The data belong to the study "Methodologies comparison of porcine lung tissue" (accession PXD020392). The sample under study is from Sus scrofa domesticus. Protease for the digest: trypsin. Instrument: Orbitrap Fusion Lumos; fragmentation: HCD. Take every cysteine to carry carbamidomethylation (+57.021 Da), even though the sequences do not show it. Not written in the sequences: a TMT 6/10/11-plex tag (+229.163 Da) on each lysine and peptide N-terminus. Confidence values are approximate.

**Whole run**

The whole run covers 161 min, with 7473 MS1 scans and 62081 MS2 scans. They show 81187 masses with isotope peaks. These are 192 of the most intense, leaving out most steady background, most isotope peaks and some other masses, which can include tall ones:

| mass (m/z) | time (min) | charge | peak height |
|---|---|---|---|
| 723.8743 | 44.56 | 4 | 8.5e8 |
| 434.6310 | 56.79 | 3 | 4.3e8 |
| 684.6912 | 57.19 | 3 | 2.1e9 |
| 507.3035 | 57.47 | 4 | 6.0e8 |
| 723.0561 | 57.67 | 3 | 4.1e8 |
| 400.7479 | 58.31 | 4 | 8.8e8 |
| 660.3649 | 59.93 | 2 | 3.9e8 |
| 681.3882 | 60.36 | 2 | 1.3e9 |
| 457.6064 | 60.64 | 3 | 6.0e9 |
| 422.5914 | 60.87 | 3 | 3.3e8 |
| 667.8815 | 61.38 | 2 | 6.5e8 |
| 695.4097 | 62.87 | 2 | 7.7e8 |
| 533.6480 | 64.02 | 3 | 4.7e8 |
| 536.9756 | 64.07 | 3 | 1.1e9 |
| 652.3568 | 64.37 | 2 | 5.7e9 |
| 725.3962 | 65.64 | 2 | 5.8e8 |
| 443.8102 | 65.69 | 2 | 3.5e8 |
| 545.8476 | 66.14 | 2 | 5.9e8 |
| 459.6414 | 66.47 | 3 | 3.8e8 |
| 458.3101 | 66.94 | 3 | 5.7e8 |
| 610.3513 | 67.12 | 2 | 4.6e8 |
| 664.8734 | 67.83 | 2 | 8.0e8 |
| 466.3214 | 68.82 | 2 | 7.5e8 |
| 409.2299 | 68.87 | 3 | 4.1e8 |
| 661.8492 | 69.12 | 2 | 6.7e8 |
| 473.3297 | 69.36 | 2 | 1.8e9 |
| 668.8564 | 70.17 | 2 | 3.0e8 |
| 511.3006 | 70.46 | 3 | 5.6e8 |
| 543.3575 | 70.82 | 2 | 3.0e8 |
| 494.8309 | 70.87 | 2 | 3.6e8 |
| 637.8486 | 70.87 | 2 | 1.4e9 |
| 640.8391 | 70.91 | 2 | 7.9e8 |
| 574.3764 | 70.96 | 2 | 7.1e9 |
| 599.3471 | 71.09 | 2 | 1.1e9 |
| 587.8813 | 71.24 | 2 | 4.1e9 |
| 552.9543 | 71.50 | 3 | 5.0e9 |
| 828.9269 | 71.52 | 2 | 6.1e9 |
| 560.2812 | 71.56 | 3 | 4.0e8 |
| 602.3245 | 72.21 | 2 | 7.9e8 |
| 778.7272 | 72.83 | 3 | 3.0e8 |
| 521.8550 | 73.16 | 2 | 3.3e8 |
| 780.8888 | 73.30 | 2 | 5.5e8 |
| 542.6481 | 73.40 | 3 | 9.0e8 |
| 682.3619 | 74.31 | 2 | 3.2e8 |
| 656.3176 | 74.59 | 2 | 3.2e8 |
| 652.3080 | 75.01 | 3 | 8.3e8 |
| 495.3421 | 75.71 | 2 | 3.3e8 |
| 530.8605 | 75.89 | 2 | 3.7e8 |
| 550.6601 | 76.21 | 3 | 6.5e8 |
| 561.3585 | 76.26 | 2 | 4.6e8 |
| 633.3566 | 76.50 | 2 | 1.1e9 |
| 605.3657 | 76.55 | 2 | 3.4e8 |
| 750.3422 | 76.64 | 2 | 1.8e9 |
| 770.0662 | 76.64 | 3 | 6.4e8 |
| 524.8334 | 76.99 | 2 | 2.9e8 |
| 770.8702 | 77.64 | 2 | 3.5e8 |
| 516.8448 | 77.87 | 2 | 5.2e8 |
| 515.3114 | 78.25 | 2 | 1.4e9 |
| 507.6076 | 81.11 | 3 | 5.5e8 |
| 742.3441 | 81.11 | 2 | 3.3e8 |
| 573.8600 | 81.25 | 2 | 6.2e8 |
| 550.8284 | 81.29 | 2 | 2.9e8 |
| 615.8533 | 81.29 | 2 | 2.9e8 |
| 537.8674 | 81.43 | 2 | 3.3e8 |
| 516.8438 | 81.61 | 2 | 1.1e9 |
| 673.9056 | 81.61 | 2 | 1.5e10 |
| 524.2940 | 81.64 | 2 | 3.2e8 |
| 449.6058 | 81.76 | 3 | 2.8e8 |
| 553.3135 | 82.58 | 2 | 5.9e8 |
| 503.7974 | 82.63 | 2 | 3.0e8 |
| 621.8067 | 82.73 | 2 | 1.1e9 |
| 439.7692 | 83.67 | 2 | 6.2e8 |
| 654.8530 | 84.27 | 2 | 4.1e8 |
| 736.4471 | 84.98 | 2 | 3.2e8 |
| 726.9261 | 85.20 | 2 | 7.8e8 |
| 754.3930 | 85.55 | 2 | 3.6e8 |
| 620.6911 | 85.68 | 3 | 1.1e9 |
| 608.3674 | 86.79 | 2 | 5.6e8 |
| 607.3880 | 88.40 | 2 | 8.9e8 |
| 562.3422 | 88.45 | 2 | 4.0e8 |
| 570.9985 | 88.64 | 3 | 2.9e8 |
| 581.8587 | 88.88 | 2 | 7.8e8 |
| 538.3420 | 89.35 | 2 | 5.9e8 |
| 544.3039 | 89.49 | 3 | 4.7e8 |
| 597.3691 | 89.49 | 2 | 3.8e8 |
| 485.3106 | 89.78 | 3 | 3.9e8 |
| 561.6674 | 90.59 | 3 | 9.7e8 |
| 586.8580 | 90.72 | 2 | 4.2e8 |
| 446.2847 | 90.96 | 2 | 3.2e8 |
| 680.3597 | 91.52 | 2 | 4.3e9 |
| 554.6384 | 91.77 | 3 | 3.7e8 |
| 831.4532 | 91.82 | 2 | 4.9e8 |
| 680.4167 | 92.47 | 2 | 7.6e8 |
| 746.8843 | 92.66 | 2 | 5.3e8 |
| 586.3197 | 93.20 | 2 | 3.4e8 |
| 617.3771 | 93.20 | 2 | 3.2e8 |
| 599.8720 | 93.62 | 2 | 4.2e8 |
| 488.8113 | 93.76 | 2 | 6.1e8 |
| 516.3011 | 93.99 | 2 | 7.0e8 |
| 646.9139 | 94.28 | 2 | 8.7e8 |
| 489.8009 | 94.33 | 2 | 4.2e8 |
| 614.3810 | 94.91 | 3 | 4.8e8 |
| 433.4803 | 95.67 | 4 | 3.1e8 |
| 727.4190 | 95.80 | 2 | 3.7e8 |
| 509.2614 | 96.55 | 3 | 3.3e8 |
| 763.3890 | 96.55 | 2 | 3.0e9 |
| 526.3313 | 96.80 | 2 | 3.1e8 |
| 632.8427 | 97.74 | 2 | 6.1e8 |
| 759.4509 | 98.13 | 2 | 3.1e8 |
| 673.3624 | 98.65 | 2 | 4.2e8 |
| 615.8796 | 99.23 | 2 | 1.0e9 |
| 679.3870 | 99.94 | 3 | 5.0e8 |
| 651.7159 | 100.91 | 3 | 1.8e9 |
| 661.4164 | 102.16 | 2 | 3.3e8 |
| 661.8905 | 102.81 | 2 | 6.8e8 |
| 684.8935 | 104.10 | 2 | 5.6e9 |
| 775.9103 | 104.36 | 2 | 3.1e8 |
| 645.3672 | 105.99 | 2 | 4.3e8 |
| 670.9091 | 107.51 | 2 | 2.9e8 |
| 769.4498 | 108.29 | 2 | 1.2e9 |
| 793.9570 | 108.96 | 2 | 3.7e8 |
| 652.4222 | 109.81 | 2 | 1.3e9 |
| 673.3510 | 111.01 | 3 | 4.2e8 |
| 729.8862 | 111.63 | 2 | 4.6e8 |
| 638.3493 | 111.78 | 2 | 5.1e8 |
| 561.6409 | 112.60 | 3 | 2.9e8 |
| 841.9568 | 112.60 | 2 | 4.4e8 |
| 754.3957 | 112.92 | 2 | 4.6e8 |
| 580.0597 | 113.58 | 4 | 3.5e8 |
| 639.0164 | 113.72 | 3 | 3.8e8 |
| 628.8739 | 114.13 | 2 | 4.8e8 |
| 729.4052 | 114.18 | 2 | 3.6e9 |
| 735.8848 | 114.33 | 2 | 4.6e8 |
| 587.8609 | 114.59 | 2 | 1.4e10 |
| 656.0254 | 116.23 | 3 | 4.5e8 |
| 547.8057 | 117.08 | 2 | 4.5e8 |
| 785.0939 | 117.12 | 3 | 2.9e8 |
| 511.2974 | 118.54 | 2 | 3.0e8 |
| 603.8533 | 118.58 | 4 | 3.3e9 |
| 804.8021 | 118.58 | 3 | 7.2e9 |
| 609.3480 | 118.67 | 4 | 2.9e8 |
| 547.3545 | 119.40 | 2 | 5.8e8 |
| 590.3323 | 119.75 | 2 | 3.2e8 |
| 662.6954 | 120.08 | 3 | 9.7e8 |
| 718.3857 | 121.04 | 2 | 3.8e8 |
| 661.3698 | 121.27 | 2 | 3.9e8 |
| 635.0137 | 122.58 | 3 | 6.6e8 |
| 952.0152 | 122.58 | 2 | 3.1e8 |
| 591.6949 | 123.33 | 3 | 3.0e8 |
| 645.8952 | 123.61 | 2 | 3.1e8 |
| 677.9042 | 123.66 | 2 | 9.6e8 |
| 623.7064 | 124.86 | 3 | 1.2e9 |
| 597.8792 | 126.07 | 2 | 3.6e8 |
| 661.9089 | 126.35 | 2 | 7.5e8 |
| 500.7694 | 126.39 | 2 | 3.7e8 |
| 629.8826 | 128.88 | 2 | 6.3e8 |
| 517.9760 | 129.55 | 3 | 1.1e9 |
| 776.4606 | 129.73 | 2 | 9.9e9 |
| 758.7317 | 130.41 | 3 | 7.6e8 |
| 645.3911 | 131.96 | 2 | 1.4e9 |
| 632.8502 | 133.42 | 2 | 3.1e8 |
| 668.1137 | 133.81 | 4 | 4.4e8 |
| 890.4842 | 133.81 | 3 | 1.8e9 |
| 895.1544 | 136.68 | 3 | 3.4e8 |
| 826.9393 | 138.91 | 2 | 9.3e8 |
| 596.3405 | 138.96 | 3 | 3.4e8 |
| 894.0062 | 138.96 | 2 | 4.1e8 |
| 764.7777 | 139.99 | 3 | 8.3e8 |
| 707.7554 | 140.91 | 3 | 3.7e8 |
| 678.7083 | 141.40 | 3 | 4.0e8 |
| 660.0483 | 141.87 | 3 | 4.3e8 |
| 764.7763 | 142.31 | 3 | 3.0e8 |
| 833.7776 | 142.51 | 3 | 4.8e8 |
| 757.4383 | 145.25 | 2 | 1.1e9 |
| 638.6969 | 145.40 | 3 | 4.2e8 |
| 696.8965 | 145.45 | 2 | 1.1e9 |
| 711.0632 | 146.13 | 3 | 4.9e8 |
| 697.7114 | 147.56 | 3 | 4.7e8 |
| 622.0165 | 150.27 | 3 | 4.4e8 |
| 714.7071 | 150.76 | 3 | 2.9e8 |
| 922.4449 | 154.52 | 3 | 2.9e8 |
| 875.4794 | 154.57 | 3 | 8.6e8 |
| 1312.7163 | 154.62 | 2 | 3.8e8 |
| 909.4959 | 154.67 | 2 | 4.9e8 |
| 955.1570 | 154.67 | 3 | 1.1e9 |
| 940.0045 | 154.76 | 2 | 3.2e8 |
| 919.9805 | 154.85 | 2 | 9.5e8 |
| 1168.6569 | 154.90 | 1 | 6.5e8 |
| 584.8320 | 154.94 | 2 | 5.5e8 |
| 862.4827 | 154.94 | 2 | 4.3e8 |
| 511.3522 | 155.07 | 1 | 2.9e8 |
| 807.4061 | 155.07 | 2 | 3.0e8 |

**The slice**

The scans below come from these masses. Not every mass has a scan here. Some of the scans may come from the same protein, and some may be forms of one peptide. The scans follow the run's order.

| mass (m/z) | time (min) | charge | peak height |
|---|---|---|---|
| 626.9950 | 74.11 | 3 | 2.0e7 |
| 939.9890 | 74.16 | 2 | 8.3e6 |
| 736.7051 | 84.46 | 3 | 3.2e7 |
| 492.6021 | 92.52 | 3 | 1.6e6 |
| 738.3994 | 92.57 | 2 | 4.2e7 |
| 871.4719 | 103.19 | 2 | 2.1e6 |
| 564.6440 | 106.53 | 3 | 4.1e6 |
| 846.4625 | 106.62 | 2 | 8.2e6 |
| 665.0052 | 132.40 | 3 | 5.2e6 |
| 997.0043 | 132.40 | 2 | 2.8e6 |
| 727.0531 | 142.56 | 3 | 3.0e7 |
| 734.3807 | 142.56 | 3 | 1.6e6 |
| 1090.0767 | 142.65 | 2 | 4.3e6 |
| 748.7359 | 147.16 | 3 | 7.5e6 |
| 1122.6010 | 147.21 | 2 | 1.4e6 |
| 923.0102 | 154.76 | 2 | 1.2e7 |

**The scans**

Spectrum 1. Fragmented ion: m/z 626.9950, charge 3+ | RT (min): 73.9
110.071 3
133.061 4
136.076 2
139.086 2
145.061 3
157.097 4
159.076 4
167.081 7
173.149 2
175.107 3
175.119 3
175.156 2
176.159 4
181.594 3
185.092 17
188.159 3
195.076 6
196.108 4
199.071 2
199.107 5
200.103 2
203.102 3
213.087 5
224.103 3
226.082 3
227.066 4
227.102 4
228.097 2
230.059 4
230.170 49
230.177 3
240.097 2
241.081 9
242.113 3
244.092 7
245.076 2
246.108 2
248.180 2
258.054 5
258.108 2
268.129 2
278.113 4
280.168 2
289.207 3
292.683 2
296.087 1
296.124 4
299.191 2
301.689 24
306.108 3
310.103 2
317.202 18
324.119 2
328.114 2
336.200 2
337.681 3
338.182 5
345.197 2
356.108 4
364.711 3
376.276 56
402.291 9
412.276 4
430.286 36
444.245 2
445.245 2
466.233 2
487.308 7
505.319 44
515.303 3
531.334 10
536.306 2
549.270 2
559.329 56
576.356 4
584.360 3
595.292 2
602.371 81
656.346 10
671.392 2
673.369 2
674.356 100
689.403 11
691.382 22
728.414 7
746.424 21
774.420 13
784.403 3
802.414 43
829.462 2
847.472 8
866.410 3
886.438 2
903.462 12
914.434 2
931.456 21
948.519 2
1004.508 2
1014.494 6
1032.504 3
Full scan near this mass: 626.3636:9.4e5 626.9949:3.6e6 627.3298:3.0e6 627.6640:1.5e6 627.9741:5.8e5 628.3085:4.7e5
Fragment annotation: {"674.356": "b(4)", "602.371": "y(3)", "376.276": "y(1)", "559.329": "b(3)", "230.170": "whole tag", "505.319": "y(2)", "802.414": "b(5)", "430.286": "b(2)", "301.689": "y(3) 2+", "746.424": "y(5)", "931.456": "b(6)", "317.202": "b(1)", "185.092": "int(SP)", "774.420": "a(5)", "903.462": "a(6)", "689.403": "y(4)", "531.334": "a(3)", "656.346": "b(4)-H2O", "402.291": "a(2)", "847.472": "y(6)", "244.092": "int(DQ)", "487.308": "y(2)-H2O", "728.414": "y(5)-H2O", "167.081": "int(SP-H2O)", "1014.494": "b(7)-H2O", "199.107": "int(PE-CO)", "227.066": "int(ED-H2O)", "157.097": "int(SP-CO)", "159.076": "int(TG)", "412.276": "b(2)-H2O", "227.102": "int(PE)", "242.113": "int(GSP)", "784.403": "b(5)-H2O", "364.711": "y(5)-H2O 2+", "1032.504": "b(7)", "584.360": "y(3)-H2O", "289.207": "a(1)", "175.107": "int(TT-CO)", "203.102": "int(TT)", "145.061": "int(GS)", "224.103": "int(GSP-H2O)", "948.519": "y(7)", "671.392": "y(4)-H2O", "914.434": "b(6)-NH3", "1004.508": "a(7)", "292.683": "y(3)-H2O 2+", "245.076": "int(ED)", "258.108": "int(QE)", "829.462": "y(6)-H2O", "336.200": "y(4)-H2O 2+", "246.108": "int(TGS)", "240.097": "int(QE-H2O)", "228.097": "int(TGS-H2O)"}
Match: SLEDQETTGSPEK
How sure: 0.99
Next best: none
Protein: Nestin (NES, I3LNY6)

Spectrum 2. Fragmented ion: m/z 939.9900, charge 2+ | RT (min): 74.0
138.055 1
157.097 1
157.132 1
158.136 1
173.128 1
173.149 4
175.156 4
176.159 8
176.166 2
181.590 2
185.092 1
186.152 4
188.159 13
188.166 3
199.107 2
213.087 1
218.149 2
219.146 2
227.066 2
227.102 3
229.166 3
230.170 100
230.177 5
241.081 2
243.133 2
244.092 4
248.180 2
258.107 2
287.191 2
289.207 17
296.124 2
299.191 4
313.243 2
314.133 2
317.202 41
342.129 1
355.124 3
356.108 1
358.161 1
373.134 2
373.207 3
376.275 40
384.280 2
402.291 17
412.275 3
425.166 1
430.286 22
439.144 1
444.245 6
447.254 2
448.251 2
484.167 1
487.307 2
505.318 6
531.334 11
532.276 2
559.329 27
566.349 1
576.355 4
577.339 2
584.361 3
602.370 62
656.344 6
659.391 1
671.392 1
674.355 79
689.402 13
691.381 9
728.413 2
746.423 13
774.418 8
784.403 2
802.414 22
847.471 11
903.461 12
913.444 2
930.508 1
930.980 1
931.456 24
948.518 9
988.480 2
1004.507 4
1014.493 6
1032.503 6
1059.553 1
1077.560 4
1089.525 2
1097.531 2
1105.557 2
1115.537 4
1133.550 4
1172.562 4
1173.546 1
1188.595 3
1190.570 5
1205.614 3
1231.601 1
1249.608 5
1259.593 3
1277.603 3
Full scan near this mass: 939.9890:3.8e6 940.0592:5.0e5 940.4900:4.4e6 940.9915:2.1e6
Same neutral mass as scan 1, at another charge and at about the same time. The peaks in common include scan 1's b(7), y(1), y(2), y(3), y(4), y(5), y(6) and y(7).
Fragment annotation: {"230.170": "whole tag", "674.355": "b(4)", "602.370": "y(3)", "317.202": "b(1)", "376.275": "y(1)", "559.329": "b(3)", "931.456": "b(6)", "430.286": "b(2)", "802.414": "b(5)", "402.291": "a(2)", "289.207": "a(1)", "746.423": "y(5)", "689.402": "y(4)", "903.461": "a(6)", "531.334": "a(3)", "847.471": "y(6)", "948.518": "y(7)", "774.418": "a(5)", "1032.503": "b(7)", "505.318": "y(2)", "656.344": "b(4)-H2O", "1014.493": "b(7)-H2O", "1190.570": "b(9)", "1249.608": "a(10)", "1115.537": "b(8)-H2O", "1077.560": "y(8)", "244.092": "int(DQ)", "1172.562": "b(9)-H2O", "1004.507": "a(7)", "1133.550": "b(8)", "355.124": "int(EDQ-H2O)", "1205.614": "y(9)", "1259.593": "b(10)-H2O", "412.275": "b(2)-H2O", "227.102": "int(PE)", "1277.603": "b(10)", "584.361": "y(3)-H2O", "1188.595": "y(9)-NH3", "258.107": "int(QE)", "243.133": "int(LE)", "1105.557": "a(8)", "784.403": "b(5)-H2O", "373.134": "int(EDQ)", "296.124": "int(SPE-H2O)", "199.107": "int(PE-CO)", "487.307": "y(2)-H2O", "913.444": "b(6)-H2O", "314.133": "int(SPE)", "728.413": "y(5)-H2O", "185.092": "int(SP)", "1059.553": "y(8)-H2O", "671.392": "y(4)-H2O", "930.980": "precursor-H2O 2+", "930.508": "y(7)-H2O", "358.161": "int(LED)", "157.097": "int(SP-CO)", "1173.546": "b(9)-NH3"}
Match: SLEDQETTGSPEK
How sure: 0.99
Next best: none
Protein: Nestin (NES, I3LNY6)

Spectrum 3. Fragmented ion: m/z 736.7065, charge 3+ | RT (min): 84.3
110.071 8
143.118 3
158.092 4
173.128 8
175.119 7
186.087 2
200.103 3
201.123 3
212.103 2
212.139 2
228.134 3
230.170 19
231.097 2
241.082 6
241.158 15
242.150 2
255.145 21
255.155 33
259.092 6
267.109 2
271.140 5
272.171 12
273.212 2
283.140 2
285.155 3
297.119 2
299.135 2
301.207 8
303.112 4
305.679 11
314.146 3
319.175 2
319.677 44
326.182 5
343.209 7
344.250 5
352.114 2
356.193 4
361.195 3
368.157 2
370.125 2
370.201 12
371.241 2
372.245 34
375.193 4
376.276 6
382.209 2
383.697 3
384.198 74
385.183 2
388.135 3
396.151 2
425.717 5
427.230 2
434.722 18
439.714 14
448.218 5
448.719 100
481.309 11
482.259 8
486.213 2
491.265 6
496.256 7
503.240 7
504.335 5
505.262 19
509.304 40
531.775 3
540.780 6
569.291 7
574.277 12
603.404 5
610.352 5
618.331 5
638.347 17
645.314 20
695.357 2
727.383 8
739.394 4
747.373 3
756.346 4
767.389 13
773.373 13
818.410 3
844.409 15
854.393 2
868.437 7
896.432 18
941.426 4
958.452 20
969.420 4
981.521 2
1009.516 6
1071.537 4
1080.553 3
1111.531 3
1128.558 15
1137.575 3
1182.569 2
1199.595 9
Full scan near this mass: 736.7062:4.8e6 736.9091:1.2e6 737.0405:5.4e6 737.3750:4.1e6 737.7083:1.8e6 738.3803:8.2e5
Fragment annotation: {"448.719": "b(6) 2+", "384.198": "b(5) 2+", "319.677": "b(4) 2+", "509.304": "b(3)", "372.245": "b(2)", "255.155": "b(3) 2+", "255.145": "y(2)-NH3", "958.452": "y(9)", "645.314": "y(6)", "505.262": "b(7) 2+", "230.170": "whole tag", "896.432": "b(6)", "638.347": "b(4)", "844.409": "y(8)", "1128.558": "y(11)", "439.714": "b(6)-H2O 2+", "767.389": "b(5)", "773.373": "y(7)", "574.277": "y(5)", "272.171": "y(2)", "481.309": "a(3)", "1199.595": "y(12)", "110.071": "imm(H)", "301.207": "b(1)", "569.291": "b(9) 2+", "503.240": "y(4)", "868.437": "a(6)", "496.256": "b(7)-H2O 2+", "175.119": "y(1)", "343.209": "y(3)", "540.780": "b(8) 2+", "241.082": "int(EE-H2O)", "1009.516": "b(7)", "259.092": "int(EE)", "344.250": "a(2)", "326.182": "y(3)-NH3", "271.140": "int(AQA)", "610.352": "a(4)", "756.346": "y(7)-NH3", "303.112": "int(AAC)", "739.394": "a(5)", "1071.537": "y(10)", "941.426": "y(9)-NH3", "158.092": "y(1)-NH3", "375.193": "b(5)-H2O 2+", "356.193": "int(AGLN)", "200.103": "int(AQ)", "314.146": "int(NAQ)", "388.135": "int(EEE)", "1080.553": "b(8)", "1137.575": "b(9)", "1111.531": "y(11)-NH3", "228.134": "int(LN)", "285.155": "int(GLN)", "531.775": "b(8)-H2O 2+", "186.087": "int(NA)", "385.183": "int(NAQA)", "242.150": "int(LAG)", "370.125": "int(EEE-H2O)", "231.097": "int(EE-CO)", "981.521": "a(7)", "273.212": "a(1)", "1182.569": "y(12)-NH3", "427.230": "int(LNAQ)", "267.109": "int(HE)", "486.213": "y(4)-NH3", "396.151": "int(HEE)"}
Match: AAHEEELAGLNAQAACAPR
How sure: 0.99
Next best: none
Protein: Nestin (NES, I3LNY6)

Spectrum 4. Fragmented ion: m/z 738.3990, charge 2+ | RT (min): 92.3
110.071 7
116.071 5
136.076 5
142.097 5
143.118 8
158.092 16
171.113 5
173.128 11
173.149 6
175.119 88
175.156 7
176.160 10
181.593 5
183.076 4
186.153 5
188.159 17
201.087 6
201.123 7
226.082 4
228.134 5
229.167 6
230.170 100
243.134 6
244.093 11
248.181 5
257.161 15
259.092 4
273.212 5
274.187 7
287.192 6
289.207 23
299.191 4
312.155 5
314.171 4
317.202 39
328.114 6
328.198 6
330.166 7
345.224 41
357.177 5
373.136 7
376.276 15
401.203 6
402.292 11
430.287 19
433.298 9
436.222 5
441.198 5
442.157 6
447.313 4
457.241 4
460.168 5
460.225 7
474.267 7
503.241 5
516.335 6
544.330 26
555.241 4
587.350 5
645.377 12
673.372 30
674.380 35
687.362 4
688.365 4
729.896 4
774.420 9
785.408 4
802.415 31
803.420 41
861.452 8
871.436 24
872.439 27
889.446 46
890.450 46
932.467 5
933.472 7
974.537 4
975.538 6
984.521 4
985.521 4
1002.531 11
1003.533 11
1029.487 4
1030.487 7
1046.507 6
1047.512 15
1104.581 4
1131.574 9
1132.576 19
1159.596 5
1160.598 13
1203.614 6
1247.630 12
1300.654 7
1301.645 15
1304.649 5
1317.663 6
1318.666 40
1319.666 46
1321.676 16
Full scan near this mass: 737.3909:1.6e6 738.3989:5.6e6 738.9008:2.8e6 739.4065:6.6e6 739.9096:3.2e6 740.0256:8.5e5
Fragment annotation: {"230.170": "whole tag", "175.119": "y(1)", "890.450": "b(6) isotope", "889.446": "b(6)", "803.420": "y(7)", "345.224": "y(3)", "317.202": "b(1)", "674.380": "y(6)", "802.415": "b(5)", "673.372": "b(4)", "872.439": "b(6)-H2O isotope", "544.330": "b(3)", "871.436": "b(6)-H2O", "289.207": "a(1)", "430.287": "b(2)", "158.092": "y(1)-NH3", "257.161": "y(2)-NH3", "645.377": "a(4)", "173.128": "int(SI-CO)", "244.093": "int(NE)", "1003.533": "b(7) isotope", "402.292": "a(2)", "1002.531": "b(7)", "774.420": "a(5)", "1131.574": "b(8)", "143.118": "int(AV-CO)", "861.452": "a(6)", "474.267": "y(4)", "274.187": "y(2)", "373.136": "int(NEE)", "330.166": "int(ESI)", "201.123": "int(SI)", "328.198": "y(3)-NH3", "243.134": "int(IE)", "1046.507": "y(9)", "516.335": "a(3)", "201.087": "int(EA)", "401.203": "int(SIEA)", "312.155": "int(ESI-H2O)", "587.350": "y(5)", "932.467": "y(8)", "228.134": "int(LN)", "357.177": "int(LNE)", "460.168": "int(NEES)", "171.113": "int(AV)", "1159.596": "y(10)", "1029.487": "y(9)-NH3", "314.171": "int(IEA)", "985.521": "b(7)-H2O isotope", "984.521": "b(7)-H2O", "457.241": "y(4)-NH3", "226.082": "int(NE-H2O)", "785.408": "y(7)-H2O", "183.076": "int(EA-H2O)", "974.537": "a(7)", "259.092": "int(EE)"}
Match: SLNEESIEAVR
How sure: 0.99
Next best: none
Protein: Nestin (NES, I3LNY6)

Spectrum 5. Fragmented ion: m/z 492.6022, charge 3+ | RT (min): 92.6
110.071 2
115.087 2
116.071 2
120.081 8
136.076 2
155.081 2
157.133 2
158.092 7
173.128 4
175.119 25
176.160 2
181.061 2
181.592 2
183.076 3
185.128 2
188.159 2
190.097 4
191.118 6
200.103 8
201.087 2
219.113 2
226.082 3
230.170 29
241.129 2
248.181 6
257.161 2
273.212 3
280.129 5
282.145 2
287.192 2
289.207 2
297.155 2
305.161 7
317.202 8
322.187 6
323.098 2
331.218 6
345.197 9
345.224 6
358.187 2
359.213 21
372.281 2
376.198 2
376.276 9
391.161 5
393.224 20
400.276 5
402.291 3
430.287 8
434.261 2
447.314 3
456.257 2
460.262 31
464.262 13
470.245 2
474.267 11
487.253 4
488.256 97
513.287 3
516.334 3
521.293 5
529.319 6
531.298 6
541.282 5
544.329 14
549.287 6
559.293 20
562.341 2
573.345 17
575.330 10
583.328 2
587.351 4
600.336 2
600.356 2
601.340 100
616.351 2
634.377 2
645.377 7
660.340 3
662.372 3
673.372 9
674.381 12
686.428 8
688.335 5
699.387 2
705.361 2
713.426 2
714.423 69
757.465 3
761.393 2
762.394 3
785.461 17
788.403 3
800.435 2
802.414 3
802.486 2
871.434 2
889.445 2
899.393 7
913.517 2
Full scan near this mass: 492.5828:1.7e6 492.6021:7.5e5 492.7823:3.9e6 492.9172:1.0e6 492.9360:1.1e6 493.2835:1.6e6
Same neutral mass as scan 4, at another charge and at about the same time. The peaks in common include that scan's b(4), b(5), b(6), y(1), y(3), y(4), y(5) and y(6).
Fragment annotation: {"230.170": "whole tag", "175.119": "y(1)", "544.329": "b(3)", "674.381": "y(6)", "474.267": "y(4)", "673.372": "b(4)", "317.202": "b(1)", "430.287": "b(2)", "158.092": "y(1)-NH3", "645.377": "a(4)", "345.224": "y(3)", "587.351": "y(5)", "402.291": "a(2)", "516.334": "a(3)", "802.414": "b(5)", "257.161": "y(2)-NH3", "871.434": "b(6)-H2O", "289.207": "a(1)", "889.445": "b(6)", "456.257": "y(4)-H2O"}
Match: SLNEESIEAVR
How sure: 0.99
Next best: none
Protein: Nestin (NES, I3LNY6)

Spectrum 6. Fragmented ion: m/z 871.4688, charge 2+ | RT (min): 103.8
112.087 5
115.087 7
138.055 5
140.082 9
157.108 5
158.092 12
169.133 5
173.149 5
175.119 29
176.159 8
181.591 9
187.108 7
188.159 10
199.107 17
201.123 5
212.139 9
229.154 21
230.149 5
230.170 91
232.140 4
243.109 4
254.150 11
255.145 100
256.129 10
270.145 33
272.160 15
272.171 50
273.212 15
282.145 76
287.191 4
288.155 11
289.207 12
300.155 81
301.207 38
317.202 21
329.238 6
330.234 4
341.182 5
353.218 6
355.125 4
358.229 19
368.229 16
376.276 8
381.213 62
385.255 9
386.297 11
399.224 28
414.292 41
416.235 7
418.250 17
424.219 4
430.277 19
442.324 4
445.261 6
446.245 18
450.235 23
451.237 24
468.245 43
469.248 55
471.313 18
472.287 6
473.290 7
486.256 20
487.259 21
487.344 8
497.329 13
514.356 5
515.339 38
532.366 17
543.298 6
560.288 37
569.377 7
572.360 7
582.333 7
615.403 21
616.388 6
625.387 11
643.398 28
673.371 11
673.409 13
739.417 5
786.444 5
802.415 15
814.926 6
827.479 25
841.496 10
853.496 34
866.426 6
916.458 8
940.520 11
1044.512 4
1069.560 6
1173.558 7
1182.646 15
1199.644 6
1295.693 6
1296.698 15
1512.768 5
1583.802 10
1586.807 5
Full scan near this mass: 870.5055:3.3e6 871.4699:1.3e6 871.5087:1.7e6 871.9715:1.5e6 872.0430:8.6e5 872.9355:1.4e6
Fragment annotation: {"230.170": "whole tag", "560.288": "b(3)", "317.202": "b(1)", "229.154": "y(2)", "368.229": "y(3)-NH3", "1182.646": "y(10)", "802.415": "b(5)", "289.207": "a(1)", "673.371": "b(4)", "940.520": "y(8)", "385.255": "y(3)", "916.458": "b(6)", "569.377": "y(5)", "1173.558": "b(8)", "445.261": "b(2)", "1069.560": "y(9)", "112.087": "imm(R-NH3)", "1044.512": "b(7)"}
Match: SQDIENQEALRPL
How sure: 0.90
Next best: none
Protein: Nestin (NES, I3LNY6)

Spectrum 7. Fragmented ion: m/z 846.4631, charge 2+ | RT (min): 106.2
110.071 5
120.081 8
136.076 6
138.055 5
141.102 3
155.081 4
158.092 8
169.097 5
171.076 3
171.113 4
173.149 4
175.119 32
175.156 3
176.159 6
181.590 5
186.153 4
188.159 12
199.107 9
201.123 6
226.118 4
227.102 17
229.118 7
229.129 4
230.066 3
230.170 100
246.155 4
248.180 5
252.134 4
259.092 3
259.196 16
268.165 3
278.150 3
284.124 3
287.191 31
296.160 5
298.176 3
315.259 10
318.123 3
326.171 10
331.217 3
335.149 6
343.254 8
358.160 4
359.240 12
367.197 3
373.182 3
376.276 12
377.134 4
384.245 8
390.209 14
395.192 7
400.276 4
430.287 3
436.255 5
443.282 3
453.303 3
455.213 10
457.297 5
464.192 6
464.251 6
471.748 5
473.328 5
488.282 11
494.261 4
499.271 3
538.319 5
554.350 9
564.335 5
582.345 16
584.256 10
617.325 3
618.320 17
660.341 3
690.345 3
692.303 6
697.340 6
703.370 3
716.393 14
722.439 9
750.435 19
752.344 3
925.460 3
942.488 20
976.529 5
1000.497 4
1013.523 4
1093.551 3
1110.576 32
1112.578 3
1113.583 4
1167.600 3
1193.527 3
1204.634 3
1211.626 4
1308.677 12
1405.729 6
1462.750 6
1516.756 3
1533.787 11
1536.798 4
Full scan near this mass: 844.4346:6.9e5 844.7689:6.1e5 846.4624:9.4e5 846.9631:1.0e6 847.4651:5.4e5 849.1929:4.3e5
Fragment annotation: {"230.170": "whole tag", "1110.576": "y(10)", "175.119": "y(1)", "287.191": "b(1)", "942.488": "y(8)", "750.435": "b(6)", "582.345": "b(4)", "259.196": "a(1)", "716.393": "y(6)", "1308.677": "y(12)", "359.240": "y(3)", "488.282": "y(4)", "326.171": "int(PEV)", "584.256": "int(PEVEE)", "455.213": "int(PEVE)", "554.350": "a(4)", "722.439": "a(6)", "158.092": "y(1)-NH3", "384.245": "b(2)", "395.192": "int(PAPE)", "1405.729": "y(13)", "697.340": "int(PEVEEL)", "464.251": "int(PPTPA)", "976.529": "b(8)", "296.160": "int(PPT)", "471.748": "y(8) 2+", "564.335": "b(4)-H2O", "246.155": "y(2)", "1013.523": "y(9)", "1211.626": "y(11)", "229.129": "y(2)-NH3", "358.160": "int(EVE)", "494.261": "int(PAPEV)", "278.150": "int(PPT-H2O)", "617.325": "y(5)", "703.370": "y(13) 2+", "367.197": "int(PTPA)", "1093.551": "y(10)-NH3", "453.303": "a(3)", "925.460": "y(8)-NH3", "1204.634": "b(10)"}
Match: GPPTPAPEVEELAR
How sure: 0.99
Next best: none
Protein: Nestin (NES, I3LNY6)
Further peaks fit a co-eluting peptide: IGPECVDIDECR/2 at m/z 846.40, with y(2) 335.149, b(2) 400.276, y(3) 464.192, y(5) 692.303, b(7) 1000.497, b(8) 1113.583

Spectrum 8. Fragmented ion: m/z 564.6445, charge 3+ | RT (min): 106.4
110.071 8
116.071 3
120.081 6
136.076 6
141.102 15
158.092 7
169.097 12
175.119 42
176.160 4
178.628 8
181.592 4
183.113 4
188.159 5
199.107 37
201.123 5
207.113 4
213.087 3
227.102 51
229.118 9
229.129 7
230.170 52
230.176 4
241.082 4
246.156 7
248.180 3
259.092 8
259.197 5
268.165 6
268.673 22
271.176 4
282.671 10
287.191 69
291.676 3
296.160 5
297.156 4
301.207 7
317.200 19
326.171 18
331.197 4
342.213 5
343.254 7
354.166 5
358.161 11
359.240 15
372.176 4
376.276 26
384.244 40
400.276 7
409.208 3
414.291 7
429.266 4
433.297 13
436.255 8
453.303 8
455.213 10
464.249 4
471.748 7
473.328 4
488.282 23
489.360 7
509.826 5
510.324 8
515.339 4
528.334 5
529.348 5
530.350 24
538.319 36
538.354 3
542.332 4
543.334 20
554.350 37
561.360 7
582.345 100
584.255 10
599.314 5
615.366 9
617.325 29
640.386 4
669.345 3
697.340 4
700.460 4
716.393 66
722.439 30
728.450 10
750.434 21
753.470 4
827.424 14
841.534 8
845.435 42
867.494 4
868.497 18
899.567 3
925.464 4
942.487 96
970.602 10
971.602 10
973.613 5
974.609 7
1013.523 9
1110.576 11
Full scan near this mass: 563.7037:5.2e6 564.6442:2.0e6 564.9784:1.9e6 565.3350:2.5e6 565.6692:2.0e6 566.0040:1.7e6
Same neutral mass as scan 7, at another charge and at about the same time. The peaks in common include that scan's y(3), y(4), y(5), y(6), y(8), y(8) 2+, y(9) and y(10).
Fragment annotation: {"582.345": "b(4)", "942.487": "y(8)", "287.191": "b(1)", "716.393": "y(6)", "230.170": "whole tag", "227.102": "int(PE)", "845.435": "y(7)", "175.119": "y(1)", "384.244": "b(2)", "554.350": "a(4)", "199.107": "int(PT)", "722.439": "a(6)", "617.325": "y(5)", "488.282": "y(4)", "750.434": "b(6)", "326.171": "int(PEV)", "359.240": "y(3)", "141.102": "int(PA-CO)", "827.424": "y(7)-H2O", "169.097": "int(PA)", "358.161": "int(EVE)", "1110.576": "y(10)", "584.255": "int(PEVEE)", "455.213": "int(PEVE)", "1013.523": "y(9)", "229.118": "int(EV)", "259.092": "int(EE)", "453.303": "a(3)", "158.092": "y(1)-NH3", "229.129": "y(2)-NH3", "471.748": "y(8) 2+", "246.156": "y(2)", "296.160": "int(PPT)", "201.123": "int(EV-CO)", "342.213": "y(3)-NH3", "354.166": "int(EEL-H2O)", "259.197": "a(1)", "599.314": "y(5)-H2O", "925.464": "y(8)-NH3", "241.082": "int(EE-H2O)", "372.176": "int(EEL)", "697.340": "int(PEVEEL)", "464.249": "int(PPTPA)"}
Match: GPPTPAPEVEELAR
How sure: 0.99
Next best: none
Protein: Nestin (NES, I3LNY6)

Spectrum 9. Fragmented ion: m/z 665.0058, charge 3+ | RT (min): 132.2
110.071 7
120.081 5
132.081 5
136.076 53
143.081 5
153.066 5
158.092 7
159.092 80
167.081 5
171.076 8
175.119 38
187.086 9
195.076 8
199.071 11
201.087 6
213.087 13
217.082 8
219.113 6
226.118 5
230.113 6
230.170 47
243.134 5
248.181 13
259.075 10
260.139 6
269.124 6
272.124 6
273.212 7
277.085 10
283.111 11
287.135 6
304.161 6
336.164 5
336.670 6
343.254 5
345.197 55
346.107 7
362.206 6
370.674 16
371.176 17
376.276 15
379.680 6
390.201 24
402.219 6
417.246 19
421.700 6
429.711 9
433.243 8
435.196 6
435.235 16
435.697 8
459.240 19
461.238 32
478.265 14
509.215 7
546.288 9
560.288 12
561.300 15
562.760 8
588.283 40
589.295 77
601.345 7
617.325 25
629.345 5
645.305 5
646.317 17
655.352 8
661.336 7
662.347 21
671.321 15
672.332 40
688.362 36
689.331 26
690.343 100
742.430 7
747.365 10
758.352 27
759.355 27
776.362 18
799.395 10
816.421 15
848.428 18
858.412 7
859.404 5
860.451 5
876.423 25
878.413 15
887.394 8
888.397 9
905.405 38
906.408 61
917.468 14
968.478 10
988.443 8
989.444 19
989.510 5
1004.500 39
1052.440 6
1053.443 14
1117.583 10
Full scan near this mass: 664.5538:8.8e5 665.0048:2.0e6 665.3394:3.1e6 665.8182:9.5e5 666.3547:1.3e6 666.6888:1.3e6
Fragment annotation: {"690.343": "b(4)", "159.092": "imm(W)", "589.295": "b(3)", "230.170": "whole tag", "672.332": "b(4)-H2O", "1004.500": "y(9)", "175.119": "y(1)", "688.362": "y(6)", "461.238": "b(2)", "876.423": "b(5)", "617.325": "y(5)", "390.201": "b(1)", "662.347": "a(4)", "459.240": "y(8) 2+", "417.246": "y(3)", "848.428": "a(5)", "816.421": "y(7)", "561.300": "a(3)", "917.468": "y(8)", "1117.583": "y(10)", "799.395": "y(7)-NH3", "546.288": "y(4)", "433.243": "a(2)", "858.412": "b(5)-H2O", "158.092": "y(1)-NH3", "362.206": "a(1)", "304.161": "y(2)", "287.135": "y(2)-NH3", "201.087": "int(AE)", "272.124": "int(AAE)", "230.113": "int(QT)", "989.510": "b(6)", "243.134": "int(EL)", "859.404": "b(5)-NH3", "143.081": "int(AA)"}
Match: CAQTWLSTQAAELER
How sure: 0.99
Next best: none
Protein: Nestin (NES, I3LNY6)

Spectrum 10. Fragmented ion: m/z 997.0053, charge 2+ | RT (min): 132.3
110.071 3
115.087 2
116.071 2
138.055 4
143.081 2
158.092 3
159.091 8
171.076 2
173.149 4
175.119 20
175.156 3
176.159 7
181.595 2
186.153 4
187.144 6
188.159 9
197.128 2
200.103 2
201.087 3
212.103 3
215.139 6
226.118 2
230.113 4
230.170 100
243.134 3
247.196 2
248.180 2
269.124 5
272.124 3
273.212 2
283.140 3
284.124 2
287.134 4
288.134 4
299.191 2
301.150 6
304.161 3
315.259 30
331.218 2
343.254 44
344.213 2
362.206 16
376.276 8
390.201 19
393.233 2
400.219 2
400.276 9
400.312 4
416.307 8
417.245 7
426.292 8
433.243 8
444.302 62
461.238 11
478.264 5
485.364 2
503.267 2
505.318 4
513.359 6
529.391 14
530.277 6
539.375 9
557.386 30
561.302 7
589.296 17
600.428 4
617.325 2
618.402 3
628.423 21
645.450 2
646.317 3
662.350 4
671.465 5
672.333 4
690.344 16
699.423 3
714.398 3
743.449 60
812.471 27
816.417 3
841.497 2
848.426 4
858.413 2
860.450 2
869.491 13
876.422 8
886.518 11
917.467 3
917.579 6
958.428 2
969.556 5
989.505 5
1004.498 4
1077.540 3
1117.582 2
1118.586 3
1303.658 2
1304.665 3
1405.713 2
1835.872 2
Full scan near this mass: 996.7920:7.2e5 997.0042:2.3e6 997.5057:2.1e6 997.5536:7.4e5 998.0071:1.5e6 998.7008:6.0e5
Same neutral mass as scan 9, at another charge and at about the same time. The peaks in common include scan 9's y(1), y(2), y(3), y(5), y(7), y(8), y(9) and y(10).
Fragment annotation: {"230.170": "whole tag", "175.119": "y(1)", "390.201": "b(1)", "589.296": "b(3)", "362.206": "a(1)", "690.344": "b(4)", "461.238": "b(2)", "433.243": "a(2)", "159.091": "imm(W)", "876.422": "b(5)", "417.245": "y(3)", "561.302": "a(3)", "301.150": "int(AQT)", "989.505": "b(6)", "1004.498": "y(9)", "672.333": "b(4)-H2O", "662.350": "a(4)", "848.426": "a(5)", "287.134": "y(2)-NH3", "272.124": "int(AAE)", "158.092": "y(1)-NH3", "304.161": "y(2)", "917.467": "y(8)", "283.140": "int(AQT-H2O)", "816.417": "y(7)", "617.325": "y(5)", "858.413": "b(5)-H2O", "400.219": "y(3)-NH3", "1117.582": "y(10)", "1303.658": "y(11)"}
Match: CAQTWLSTQAAELER
How sure: 0.99
Next best: none
Protein: Nestin (NES, I3LNY6)

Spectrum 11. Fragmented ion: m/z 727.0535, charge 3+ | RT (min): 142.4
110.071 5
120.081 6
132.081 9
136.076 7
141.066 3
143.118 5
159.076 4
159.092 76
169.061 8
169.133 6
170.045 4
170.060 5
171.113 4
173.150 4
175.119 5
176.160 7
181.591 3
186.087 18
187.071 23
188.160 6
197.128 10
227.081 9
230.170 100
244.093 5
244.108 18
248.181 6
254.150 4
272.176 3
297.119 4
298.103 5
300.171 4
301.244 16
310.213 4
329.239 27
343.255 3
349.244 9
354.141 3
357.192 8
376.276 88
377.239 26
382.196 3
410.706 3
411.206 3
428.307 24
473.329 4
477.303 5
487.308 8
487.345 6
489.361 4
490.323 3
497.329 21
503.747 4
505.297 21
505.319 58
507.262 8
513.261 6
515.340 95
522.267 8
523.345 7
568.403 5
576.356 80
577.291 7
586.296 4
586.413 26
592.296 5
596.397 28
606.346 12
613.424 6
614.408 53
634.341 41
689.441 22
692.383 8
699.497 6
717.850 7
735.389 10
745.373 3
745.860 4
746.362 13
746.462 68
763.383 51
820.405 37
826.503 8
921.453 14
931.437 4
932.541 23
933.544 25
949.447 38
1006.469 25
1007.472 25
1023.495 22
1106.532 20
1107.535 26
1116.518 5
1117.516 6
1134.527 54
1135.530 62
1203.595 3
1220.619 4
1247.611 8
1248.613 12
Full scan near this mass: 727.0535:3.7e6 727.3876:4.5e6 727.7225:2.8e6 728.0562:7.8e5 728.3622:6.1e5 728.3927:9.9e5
Fragment annotation: {"230.170": "whole tag", "376.276": "y(1)", "576.356": "y(3)", "159.092": "imm(W)", "746.462": "y(5)", "1135.530": "b(8) isotope", "505.319": "y(2)", "1134.527": "b(8)", "763.383": "b(4)", "634.341": "b(3)", "949.447": "b(6)", "820.405": "b(5)", "377.239": "b(1)", "1107.535": "a(8) isotope", "1007.472": "b(7) isotope", "1006.469": "b(7)", "933.544": "y(6) isotope", "932.541": "y(6)", "187.071": "int(EG)", "689.441": "y(4)", "505.297": "b(2)", "1106.532": "a(8)", "244.108": "int(WG)", "186.087": "int(GQ)", "921.453": "a(6)", "746.362": "b(4)-NH3", "606.346": "a(3)", "735.389": "a(4)", "349.244": "a(1)", "357.192": "int(IWG)", "487.308": "y(2)-H2O", "169.061": "int(EG-H2O)", "1247.611": "b(9)", "1117.516": "b(8)-H2O isotope", "120.081": "imm(F)", "244.093": "int(GEG)", "1116.518": "b(8)-H2O", "477.303": "a(2)", "143.118": "int(GL-CO)", "171.113": "int(GL)", "300.171": "int(IW)", "931.437": "b(6)-H2O", "159.076": "int(EG-CO)", "745.373": "b(4)-H2O", "272.176": "int(IW-CO)"}
Match: FQEEGEGQIWGLAEK
How sure: 0.99
Next best: none
Protein: Nestin (NES, I3LNY6)

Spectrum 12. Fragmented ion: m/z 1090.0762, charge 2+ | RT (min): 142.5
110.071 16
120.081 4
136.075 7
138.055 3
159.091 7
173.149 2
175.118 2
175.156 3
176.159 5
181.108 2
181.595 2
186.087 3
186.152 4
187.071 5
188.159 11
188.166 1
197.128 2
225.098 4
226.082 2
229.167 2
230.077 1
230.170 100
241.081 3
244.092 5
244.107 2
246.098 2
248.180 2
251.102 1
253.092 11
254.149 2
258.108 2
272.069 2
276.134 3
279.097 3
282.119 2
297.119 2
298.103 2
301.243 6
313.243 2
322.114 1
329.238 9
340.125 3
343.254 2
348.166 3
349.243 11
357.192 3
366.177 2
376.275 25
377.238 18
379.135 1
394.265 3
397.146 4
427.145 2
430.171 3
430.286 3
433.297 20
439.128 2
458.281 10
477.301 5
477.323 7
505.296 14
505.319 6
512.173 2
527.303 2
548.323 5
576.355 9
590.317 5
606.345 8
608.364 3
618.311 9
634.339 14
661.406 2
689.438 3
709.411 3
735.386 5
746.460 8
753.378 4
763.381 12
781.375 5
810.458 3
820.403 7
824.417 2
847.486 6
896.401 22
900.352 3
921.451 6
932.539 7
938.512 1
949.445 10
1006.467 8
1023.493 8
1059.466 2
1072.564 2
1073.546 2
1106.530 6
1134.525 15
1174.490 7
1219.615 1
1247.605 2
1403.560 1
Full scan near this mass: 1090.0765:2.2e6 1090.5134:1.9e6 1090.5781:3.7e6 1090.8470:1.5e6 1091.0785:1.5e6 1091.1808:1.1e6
The same neutral mass as scan 11, at another charge and at about the same time. Recurring here: scan 11's b(8), b(9), y(1), y(2), y(3), y(4), y(5) and y(6).
Fragment annotation: {"230.170": "whole tag", "376.275": "y(1)", "377.238": "b(1)", "1134.525": "b(8)", "505.296": "b(2)", "634.339": "b(3)", "763.381": "b(4)", "349.243": "a(1)", "949.445": "b(6)", "576.355": "y(3)", "1006.467": "b(7)", "606.345": "a(3)", "746.460": "y(5)", "820.403": "b(5)", "932.539": "y(6)", "159.091": "imm(W)", "1106.530": "a(8)", "505.319": "y(2)", "921.451": "a(6)", "735.386": "a(4)", "244.092": "int(GEG)", "477.301": "a(2)", "120.081": "imm(F)", "357.192": "int(IWG)", "689.438": "y(4)", "226.082": "int(GEG-H2O)", "1247.605": "b(9)", "1219.615": "a(9)"}
Match: FQEEGEGQIWGLAEK
How sure: 0.99
Next best: none
Protein: Nestin (NES, I3LNY6)
Further peaks fit a co-eluting peptide: VECYDYDNDGSHDLIGTFQTTMTK/3 at m/z 1090.18, with b(2) 458.281, y(2) 477.323, y(3) 608.364, b(3) 618.311, y(4) 709.411, b(4) 781.375, y(5) 810.458, b(5) 896.401, y(6) 938.512, b(6) 1059.466, b(7) 1174.490, b(9) 1403.560

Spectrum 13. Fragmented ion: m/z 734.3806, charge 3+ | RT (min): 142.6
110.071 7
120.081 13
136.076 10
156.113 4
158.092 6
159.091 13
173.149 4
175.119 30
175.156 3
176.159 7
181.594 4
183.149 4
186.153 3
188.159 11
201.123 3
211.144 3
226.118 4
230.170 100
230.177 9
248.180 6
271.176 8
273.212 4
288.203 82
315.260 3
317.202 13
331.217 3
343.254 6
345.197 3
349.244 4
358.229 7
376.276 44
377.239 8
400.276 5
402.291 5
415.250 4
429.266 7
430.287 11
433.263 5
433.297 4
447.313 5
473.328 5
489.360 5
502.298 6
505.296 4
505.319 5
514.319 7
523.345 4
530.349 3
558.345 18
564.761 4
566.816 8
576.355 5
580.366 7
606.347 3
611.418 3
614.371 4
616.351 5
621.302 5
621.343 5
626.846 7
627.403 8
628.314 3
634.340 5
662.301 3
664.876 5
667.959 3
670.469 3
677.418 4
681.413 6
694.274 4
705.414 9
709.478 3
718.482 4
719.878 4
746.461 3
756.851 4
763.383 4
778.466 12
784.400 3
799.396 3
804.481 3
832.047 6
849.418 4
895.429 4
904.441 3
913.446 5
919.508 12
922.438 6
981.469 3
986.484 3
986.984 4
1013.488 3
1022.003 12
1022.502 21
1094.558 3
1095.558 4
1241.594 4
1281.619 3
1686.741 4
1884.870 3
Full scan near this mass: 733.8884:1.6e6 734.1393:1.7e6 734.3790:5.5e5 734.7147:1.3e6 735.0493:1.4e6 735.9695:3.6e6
Against scan 11, the neutral mass is about 21.98 Da heavier. The peaks in common include scan 11's b(1), b(2), b(3), b(4), y(1), y(2), y(3) and y(5).
Fragment annotation: {"230.170": "whole tag", "376.276": "y(1)", "558.345": "y(3)-H2O", "159.091": "imm(W)", "120.081": "imm(F)", "377.239": "b(1)", "505.319": "y(2)", "576.355": "y(3)", "634.340": "b(3)", "349.244": "a(1)", "505.296": "b(2)", "719.878": "y(11) 2+", "763.383": "b(4)", "746.461": "y(5)", "784.400": "y(12) 2+", "606.347": "a(3)", "904.441": "y(14)-NH3 2+"}
Match: FQEEGEGQIWGLAEK with a sodium ion in place of a proton (+21.982 Da) (unlocalised)
How sure: 0.90
Next best: none
Protein: Nestin (NES, I3LNY6)

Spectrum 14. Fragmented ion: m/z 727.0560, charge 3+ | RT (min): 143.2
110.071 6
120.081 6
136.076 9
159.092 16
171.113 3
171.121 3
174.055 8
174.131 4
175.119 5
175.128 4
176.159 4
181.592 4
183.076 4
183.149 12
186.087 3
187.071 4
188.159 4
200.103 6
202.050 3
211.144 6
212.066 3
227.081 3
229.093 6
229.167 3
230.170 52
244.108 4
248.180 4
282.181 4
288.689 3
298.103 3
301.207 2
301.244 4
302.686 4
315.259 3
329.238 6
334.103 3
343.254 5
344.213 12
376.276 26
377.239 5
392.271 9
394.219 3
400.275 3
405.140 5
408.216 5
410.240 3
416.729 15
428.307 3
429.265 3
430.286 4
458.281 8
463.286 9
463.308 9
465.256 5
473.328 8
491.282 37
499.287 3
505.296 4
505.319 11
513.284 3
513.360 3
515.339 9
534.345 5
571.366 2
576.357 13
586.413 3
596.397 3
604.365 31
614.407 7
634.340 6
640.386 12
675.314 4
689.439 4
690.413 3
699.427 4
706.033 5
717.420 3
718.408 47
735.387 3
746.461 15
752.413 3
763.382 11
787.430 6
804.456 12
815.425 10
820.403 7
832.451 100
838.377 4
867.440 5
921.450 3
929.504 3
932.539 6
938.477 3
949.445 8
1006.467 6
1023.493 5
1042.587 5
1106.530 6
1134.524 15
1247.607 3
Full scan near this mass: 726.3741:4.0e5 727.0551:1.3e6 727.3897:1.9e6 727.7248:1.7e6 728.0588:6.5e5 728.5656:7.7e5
The same precursor as scan 11. Shared peaks include that scan's b(8), b(9), y(1), y(2), y(3), y(4), y(5) and y(6).
Fragment annotation: {"230.170": "whole tag", "376.276": "y(1)", "159.092": "imm(W)", "1134.524": "b(8)", "746.461": "y(5)", "576.357": "y(3)", "763.382": "b(4)", "505.319": "y(2)", "949.445": "b(6)", "820.403": "b(5)", "634.340": "b(3)", "1006.467": "b(7)", "932.539": "y(6)", "120.081": "imm(F)", "1106.530": "a(8)", "377.239": "b(1)", "689.439": "y(4)", "505.296": "b(2)", "921.450": "a(6)", "1247.607": "b(9)", "735.387": "a(4)"}
Match: FQEEGEGQIWGLAEK
How sure: 0.99
Next best: none
Protein: Nestin (NES, I3LNY6)

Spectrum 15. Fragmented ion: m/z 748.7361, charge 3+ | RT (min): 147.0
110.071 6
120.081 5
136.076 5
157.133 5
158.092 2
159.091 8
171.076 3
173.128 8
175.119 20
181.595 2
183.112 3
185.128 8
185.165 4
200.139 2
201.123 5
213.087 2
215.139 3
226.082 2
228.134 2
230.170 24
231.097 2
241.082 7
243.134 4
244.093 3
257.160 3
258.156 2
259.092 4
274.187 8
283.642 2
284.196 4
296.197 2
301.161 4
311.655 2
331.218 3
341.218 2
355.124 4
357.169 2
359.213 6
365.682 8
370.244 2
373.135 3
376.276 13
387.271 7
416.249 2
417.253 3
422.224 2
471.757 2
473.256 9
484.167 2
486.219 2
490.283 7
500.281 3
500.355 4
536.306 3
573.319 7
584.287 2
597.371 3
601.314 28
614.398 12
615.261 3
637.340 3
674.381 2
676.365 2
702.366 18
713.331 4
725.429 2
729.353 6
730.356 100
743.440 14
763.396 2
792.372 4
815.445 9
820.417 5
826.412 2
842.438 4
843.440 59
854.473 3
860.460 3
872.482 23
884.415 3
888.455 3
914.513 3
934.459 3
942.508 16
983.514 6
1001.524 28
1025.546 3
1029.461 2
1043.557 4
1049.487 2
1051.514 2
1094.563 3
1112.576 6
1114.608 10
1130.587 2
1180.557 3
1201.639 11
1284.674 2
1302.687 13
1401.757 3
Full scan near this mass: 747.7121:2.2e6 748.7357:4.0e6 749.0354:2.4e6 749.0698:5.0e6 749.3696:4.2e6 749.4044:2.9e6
Fragment annotation: {"730.356": "b(4)", "843.440": "b(5)", "601.314": "b(3)", "1001.524": "y(8)", "230.170": "whole tag", "872.482": "y(7)", "175.119": "y(1)", "702.366": "a(4)", "942.508": "b(6)", "743.440": "y(6)", "1302.687": "y(11)", "614.398": "y(5)", "1201.639": "y(10)", "1114.608": "y(9)", "815.445": "a(5)", "473.256": "b(2)", "274.187": "y(2)", "173.128": "int(VT-CO)", "387.271": "y(3)", "241.082": "int(EE-H2O)", "573.319": "a(3)", "1112.576": "b(8)-H2O", "983.514": "y(8)-H2O", "359.213": "b(1)", "201.123": "int(VT)", "500.355": "y(4)", "355.124": "int(EEN-H2O)", "243.134": "int(EL)", "259.092": "int(EE)", "713.331": "b(4)-NH3", "1043.557": "b(7)", "1025.546": "b(7)-H2O", "373.135": "int(EEN)", "244.093": "int(EN)", "215.139": "int(EL-CO)", "914.513": "a(6)", "854.473": "y(7)-H2O", "257.160": "y(2)-NH3", "1401.757": "y(12)", "183.112": "int(VT-H2O)", "331.218": "a(1)", "597.371": "y(5)-NH3", "826.412": "b(5)-NH3", "158.092": "y(1)-NH3", "584.287": "b(3)-NH3", "228.134": "int(NL)", "725.429": "y(6)-H2O", "1130.587": "b(8)", "341.218": "int(NLL)", "226.082": "int(EN-H2O)", "1284.674": "y(11)-H2O", "231.097": "int(EE-CO)", "370.244": "y(3)-NH3", "486.219": "int(EENL)", "200.139": "int(NL-CO)"}
Match: ENQELVTSLEEENLLVR
How sure: 0.99
Next best: none
Protein: Nestin (NES, I3LNY6)

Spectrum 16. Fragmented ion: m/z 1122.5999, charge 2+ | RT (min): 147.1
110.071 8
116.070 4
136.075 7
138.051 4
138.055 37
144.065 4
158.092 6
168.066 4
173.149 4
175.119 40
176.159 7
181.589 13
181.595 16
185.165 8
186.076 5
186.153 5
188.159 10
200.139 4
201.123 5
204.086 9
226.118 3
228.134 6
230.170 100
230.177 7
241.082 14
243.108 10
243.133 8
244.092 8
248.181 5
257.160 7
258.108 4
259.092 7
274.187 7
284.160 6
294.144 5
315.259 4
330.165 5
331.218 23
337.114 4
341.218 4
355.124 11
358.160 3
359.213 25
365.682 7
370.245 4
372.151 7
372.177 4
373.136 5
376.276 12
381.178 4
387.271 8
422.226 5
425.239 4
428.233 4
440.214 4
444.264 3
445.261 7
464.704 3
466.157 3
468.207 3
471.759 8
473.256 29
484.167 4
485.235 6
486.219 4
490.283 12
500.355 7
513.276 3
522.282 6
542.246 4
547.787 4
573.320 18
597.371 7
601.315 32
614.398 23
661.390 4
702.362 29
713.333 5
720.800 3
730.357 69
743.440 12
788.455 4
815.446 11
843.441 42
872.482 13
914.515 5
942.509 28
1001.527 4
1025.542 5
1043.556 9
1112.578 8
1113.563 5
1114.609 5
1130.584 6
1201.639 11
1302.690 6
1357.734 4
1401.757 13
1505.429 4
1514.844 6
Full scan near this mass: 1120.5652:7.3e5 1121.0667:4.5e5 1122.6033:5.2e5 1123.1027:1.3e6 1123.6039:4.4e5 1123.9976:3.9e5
Same neutral mass as scan 15, in a different charge state and at about the same time. Shared peaks include scan 15's y(5), y(6), y(7), y(8), y(9), y(10), y(11) and y(12).
Fragment annotation: {"230.170": "whole tag", "730.357": "b(4)", "843.441": "b(5)", "175.119": "y(1)", "601.315": "b(3)", "473.256": "b(2)", "702.362": "a(4)", "942.509": "b(6)", "359.213": "b(1)", "614.398": "y(5)", "331.218": "a(1)", "573.320": "a(3)", "241.082": "int(EE-H2O)", "1401.757": "y(12)", "872.482": "y(7)", "743.440": "y(6)", "355.124": "int(EEN-H2O)", "1201.639": "y(10)", "815.446": "a(5)", "243.108": "int(NQ)", "1043.556": "b(7)", "1112.578": "b(8)-H2O", "387.271": "y(3)", "244.092": "int(EN)", "243.133": "int(EL)", "257.160": "y(2)-NH3", "372.151": "int(NQE)", "445.261": "a(2)", "259.092": "int(EE)", "500.355": "y(4)", "597.371": "y(5)-NH3", "274.187": "y(2)", "228.134": "int(NL)", "1130.584": "b(8)", "485.235": "int(NQEL)", "1302.690": "y(11)", "1514.844": "y(13)", "158.092": "y(1)-NH3", "1114.609": "y(9)", "373.136": "int(EEN)", "713.333": "b(4)-NH3", "330.165": "int(SLE)", "1025.542": "b(7)-H2O", "914.515": "a(6)", "1113.563": "b(8)-NH3", "201.123": "int(VT)", "341.218": "int(NLL)", "372.177": "int(LEE)", "1001.527": "y(8)", "200.139": "int(NL-CO)", "370.245": "y(3)-NH3", "258.108": "int(QE)", "486.219": "int(EENL)"}
Match: ENQELVTSLEEENLLVR
How sure: 0.99
Next best: none
Protein: Nestin (NES, I3LNY6)

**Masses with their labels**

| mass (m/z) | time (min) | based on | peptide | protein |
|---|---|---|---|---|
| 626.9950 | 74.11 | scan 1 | SLEDQETTGSPEK | NES |
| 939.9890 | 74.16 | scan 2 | SLEDQETTGSPEK | NES |
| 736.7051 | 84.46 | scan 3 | AAHEEELAGLNAQAACAPR | NES |
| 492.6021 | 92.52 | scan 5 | SLNEESIEAVR | NES |
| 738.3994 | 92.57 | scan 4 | SLNEESIEAVR | NES |
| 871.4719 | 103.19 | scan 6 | SQDIENQEALRPL | NES |
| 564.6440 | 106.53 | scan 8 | GPPTPAPEVEELAR | NES |
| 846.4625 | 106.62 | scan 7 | GPPTPAPEVEELAR | NES |
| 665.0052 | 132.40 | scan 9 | CAQTWLSTQAAELER | NES |
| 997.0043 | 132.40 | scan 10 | CAQTWLSTQAAELER | NES |
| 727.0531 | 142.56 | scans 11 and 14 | FQEEGEGQIWGLAEK | NES |
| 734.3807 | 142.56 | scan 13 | FQEEGEGQIWGLAEK with a sodium ion in place of a proton (+21.982 Da); the site is not settled | NES |
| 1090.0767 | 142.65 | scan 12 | FQEEGEGQIWGLAEK | NES |
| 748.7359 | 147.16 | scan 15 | ENQELVTSLEEENLLVR | NES |
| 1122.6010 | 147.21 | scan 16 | ENQELVTSLEEENLLVR | NES |
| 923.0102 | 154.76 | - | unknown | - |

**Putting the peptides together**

- Scans 1, 2, 3, 4, 5, 6, 7, 8, 9, 10, 11, 12, 13, 14, 15 and 16: 8 peptides of Nestin (NES, I3LNY6). These scans cover residues 243-257, 264-282, 289-302, 615-629, 784-800, 819-831, 884-896 and 969-979 of its 1764 residues.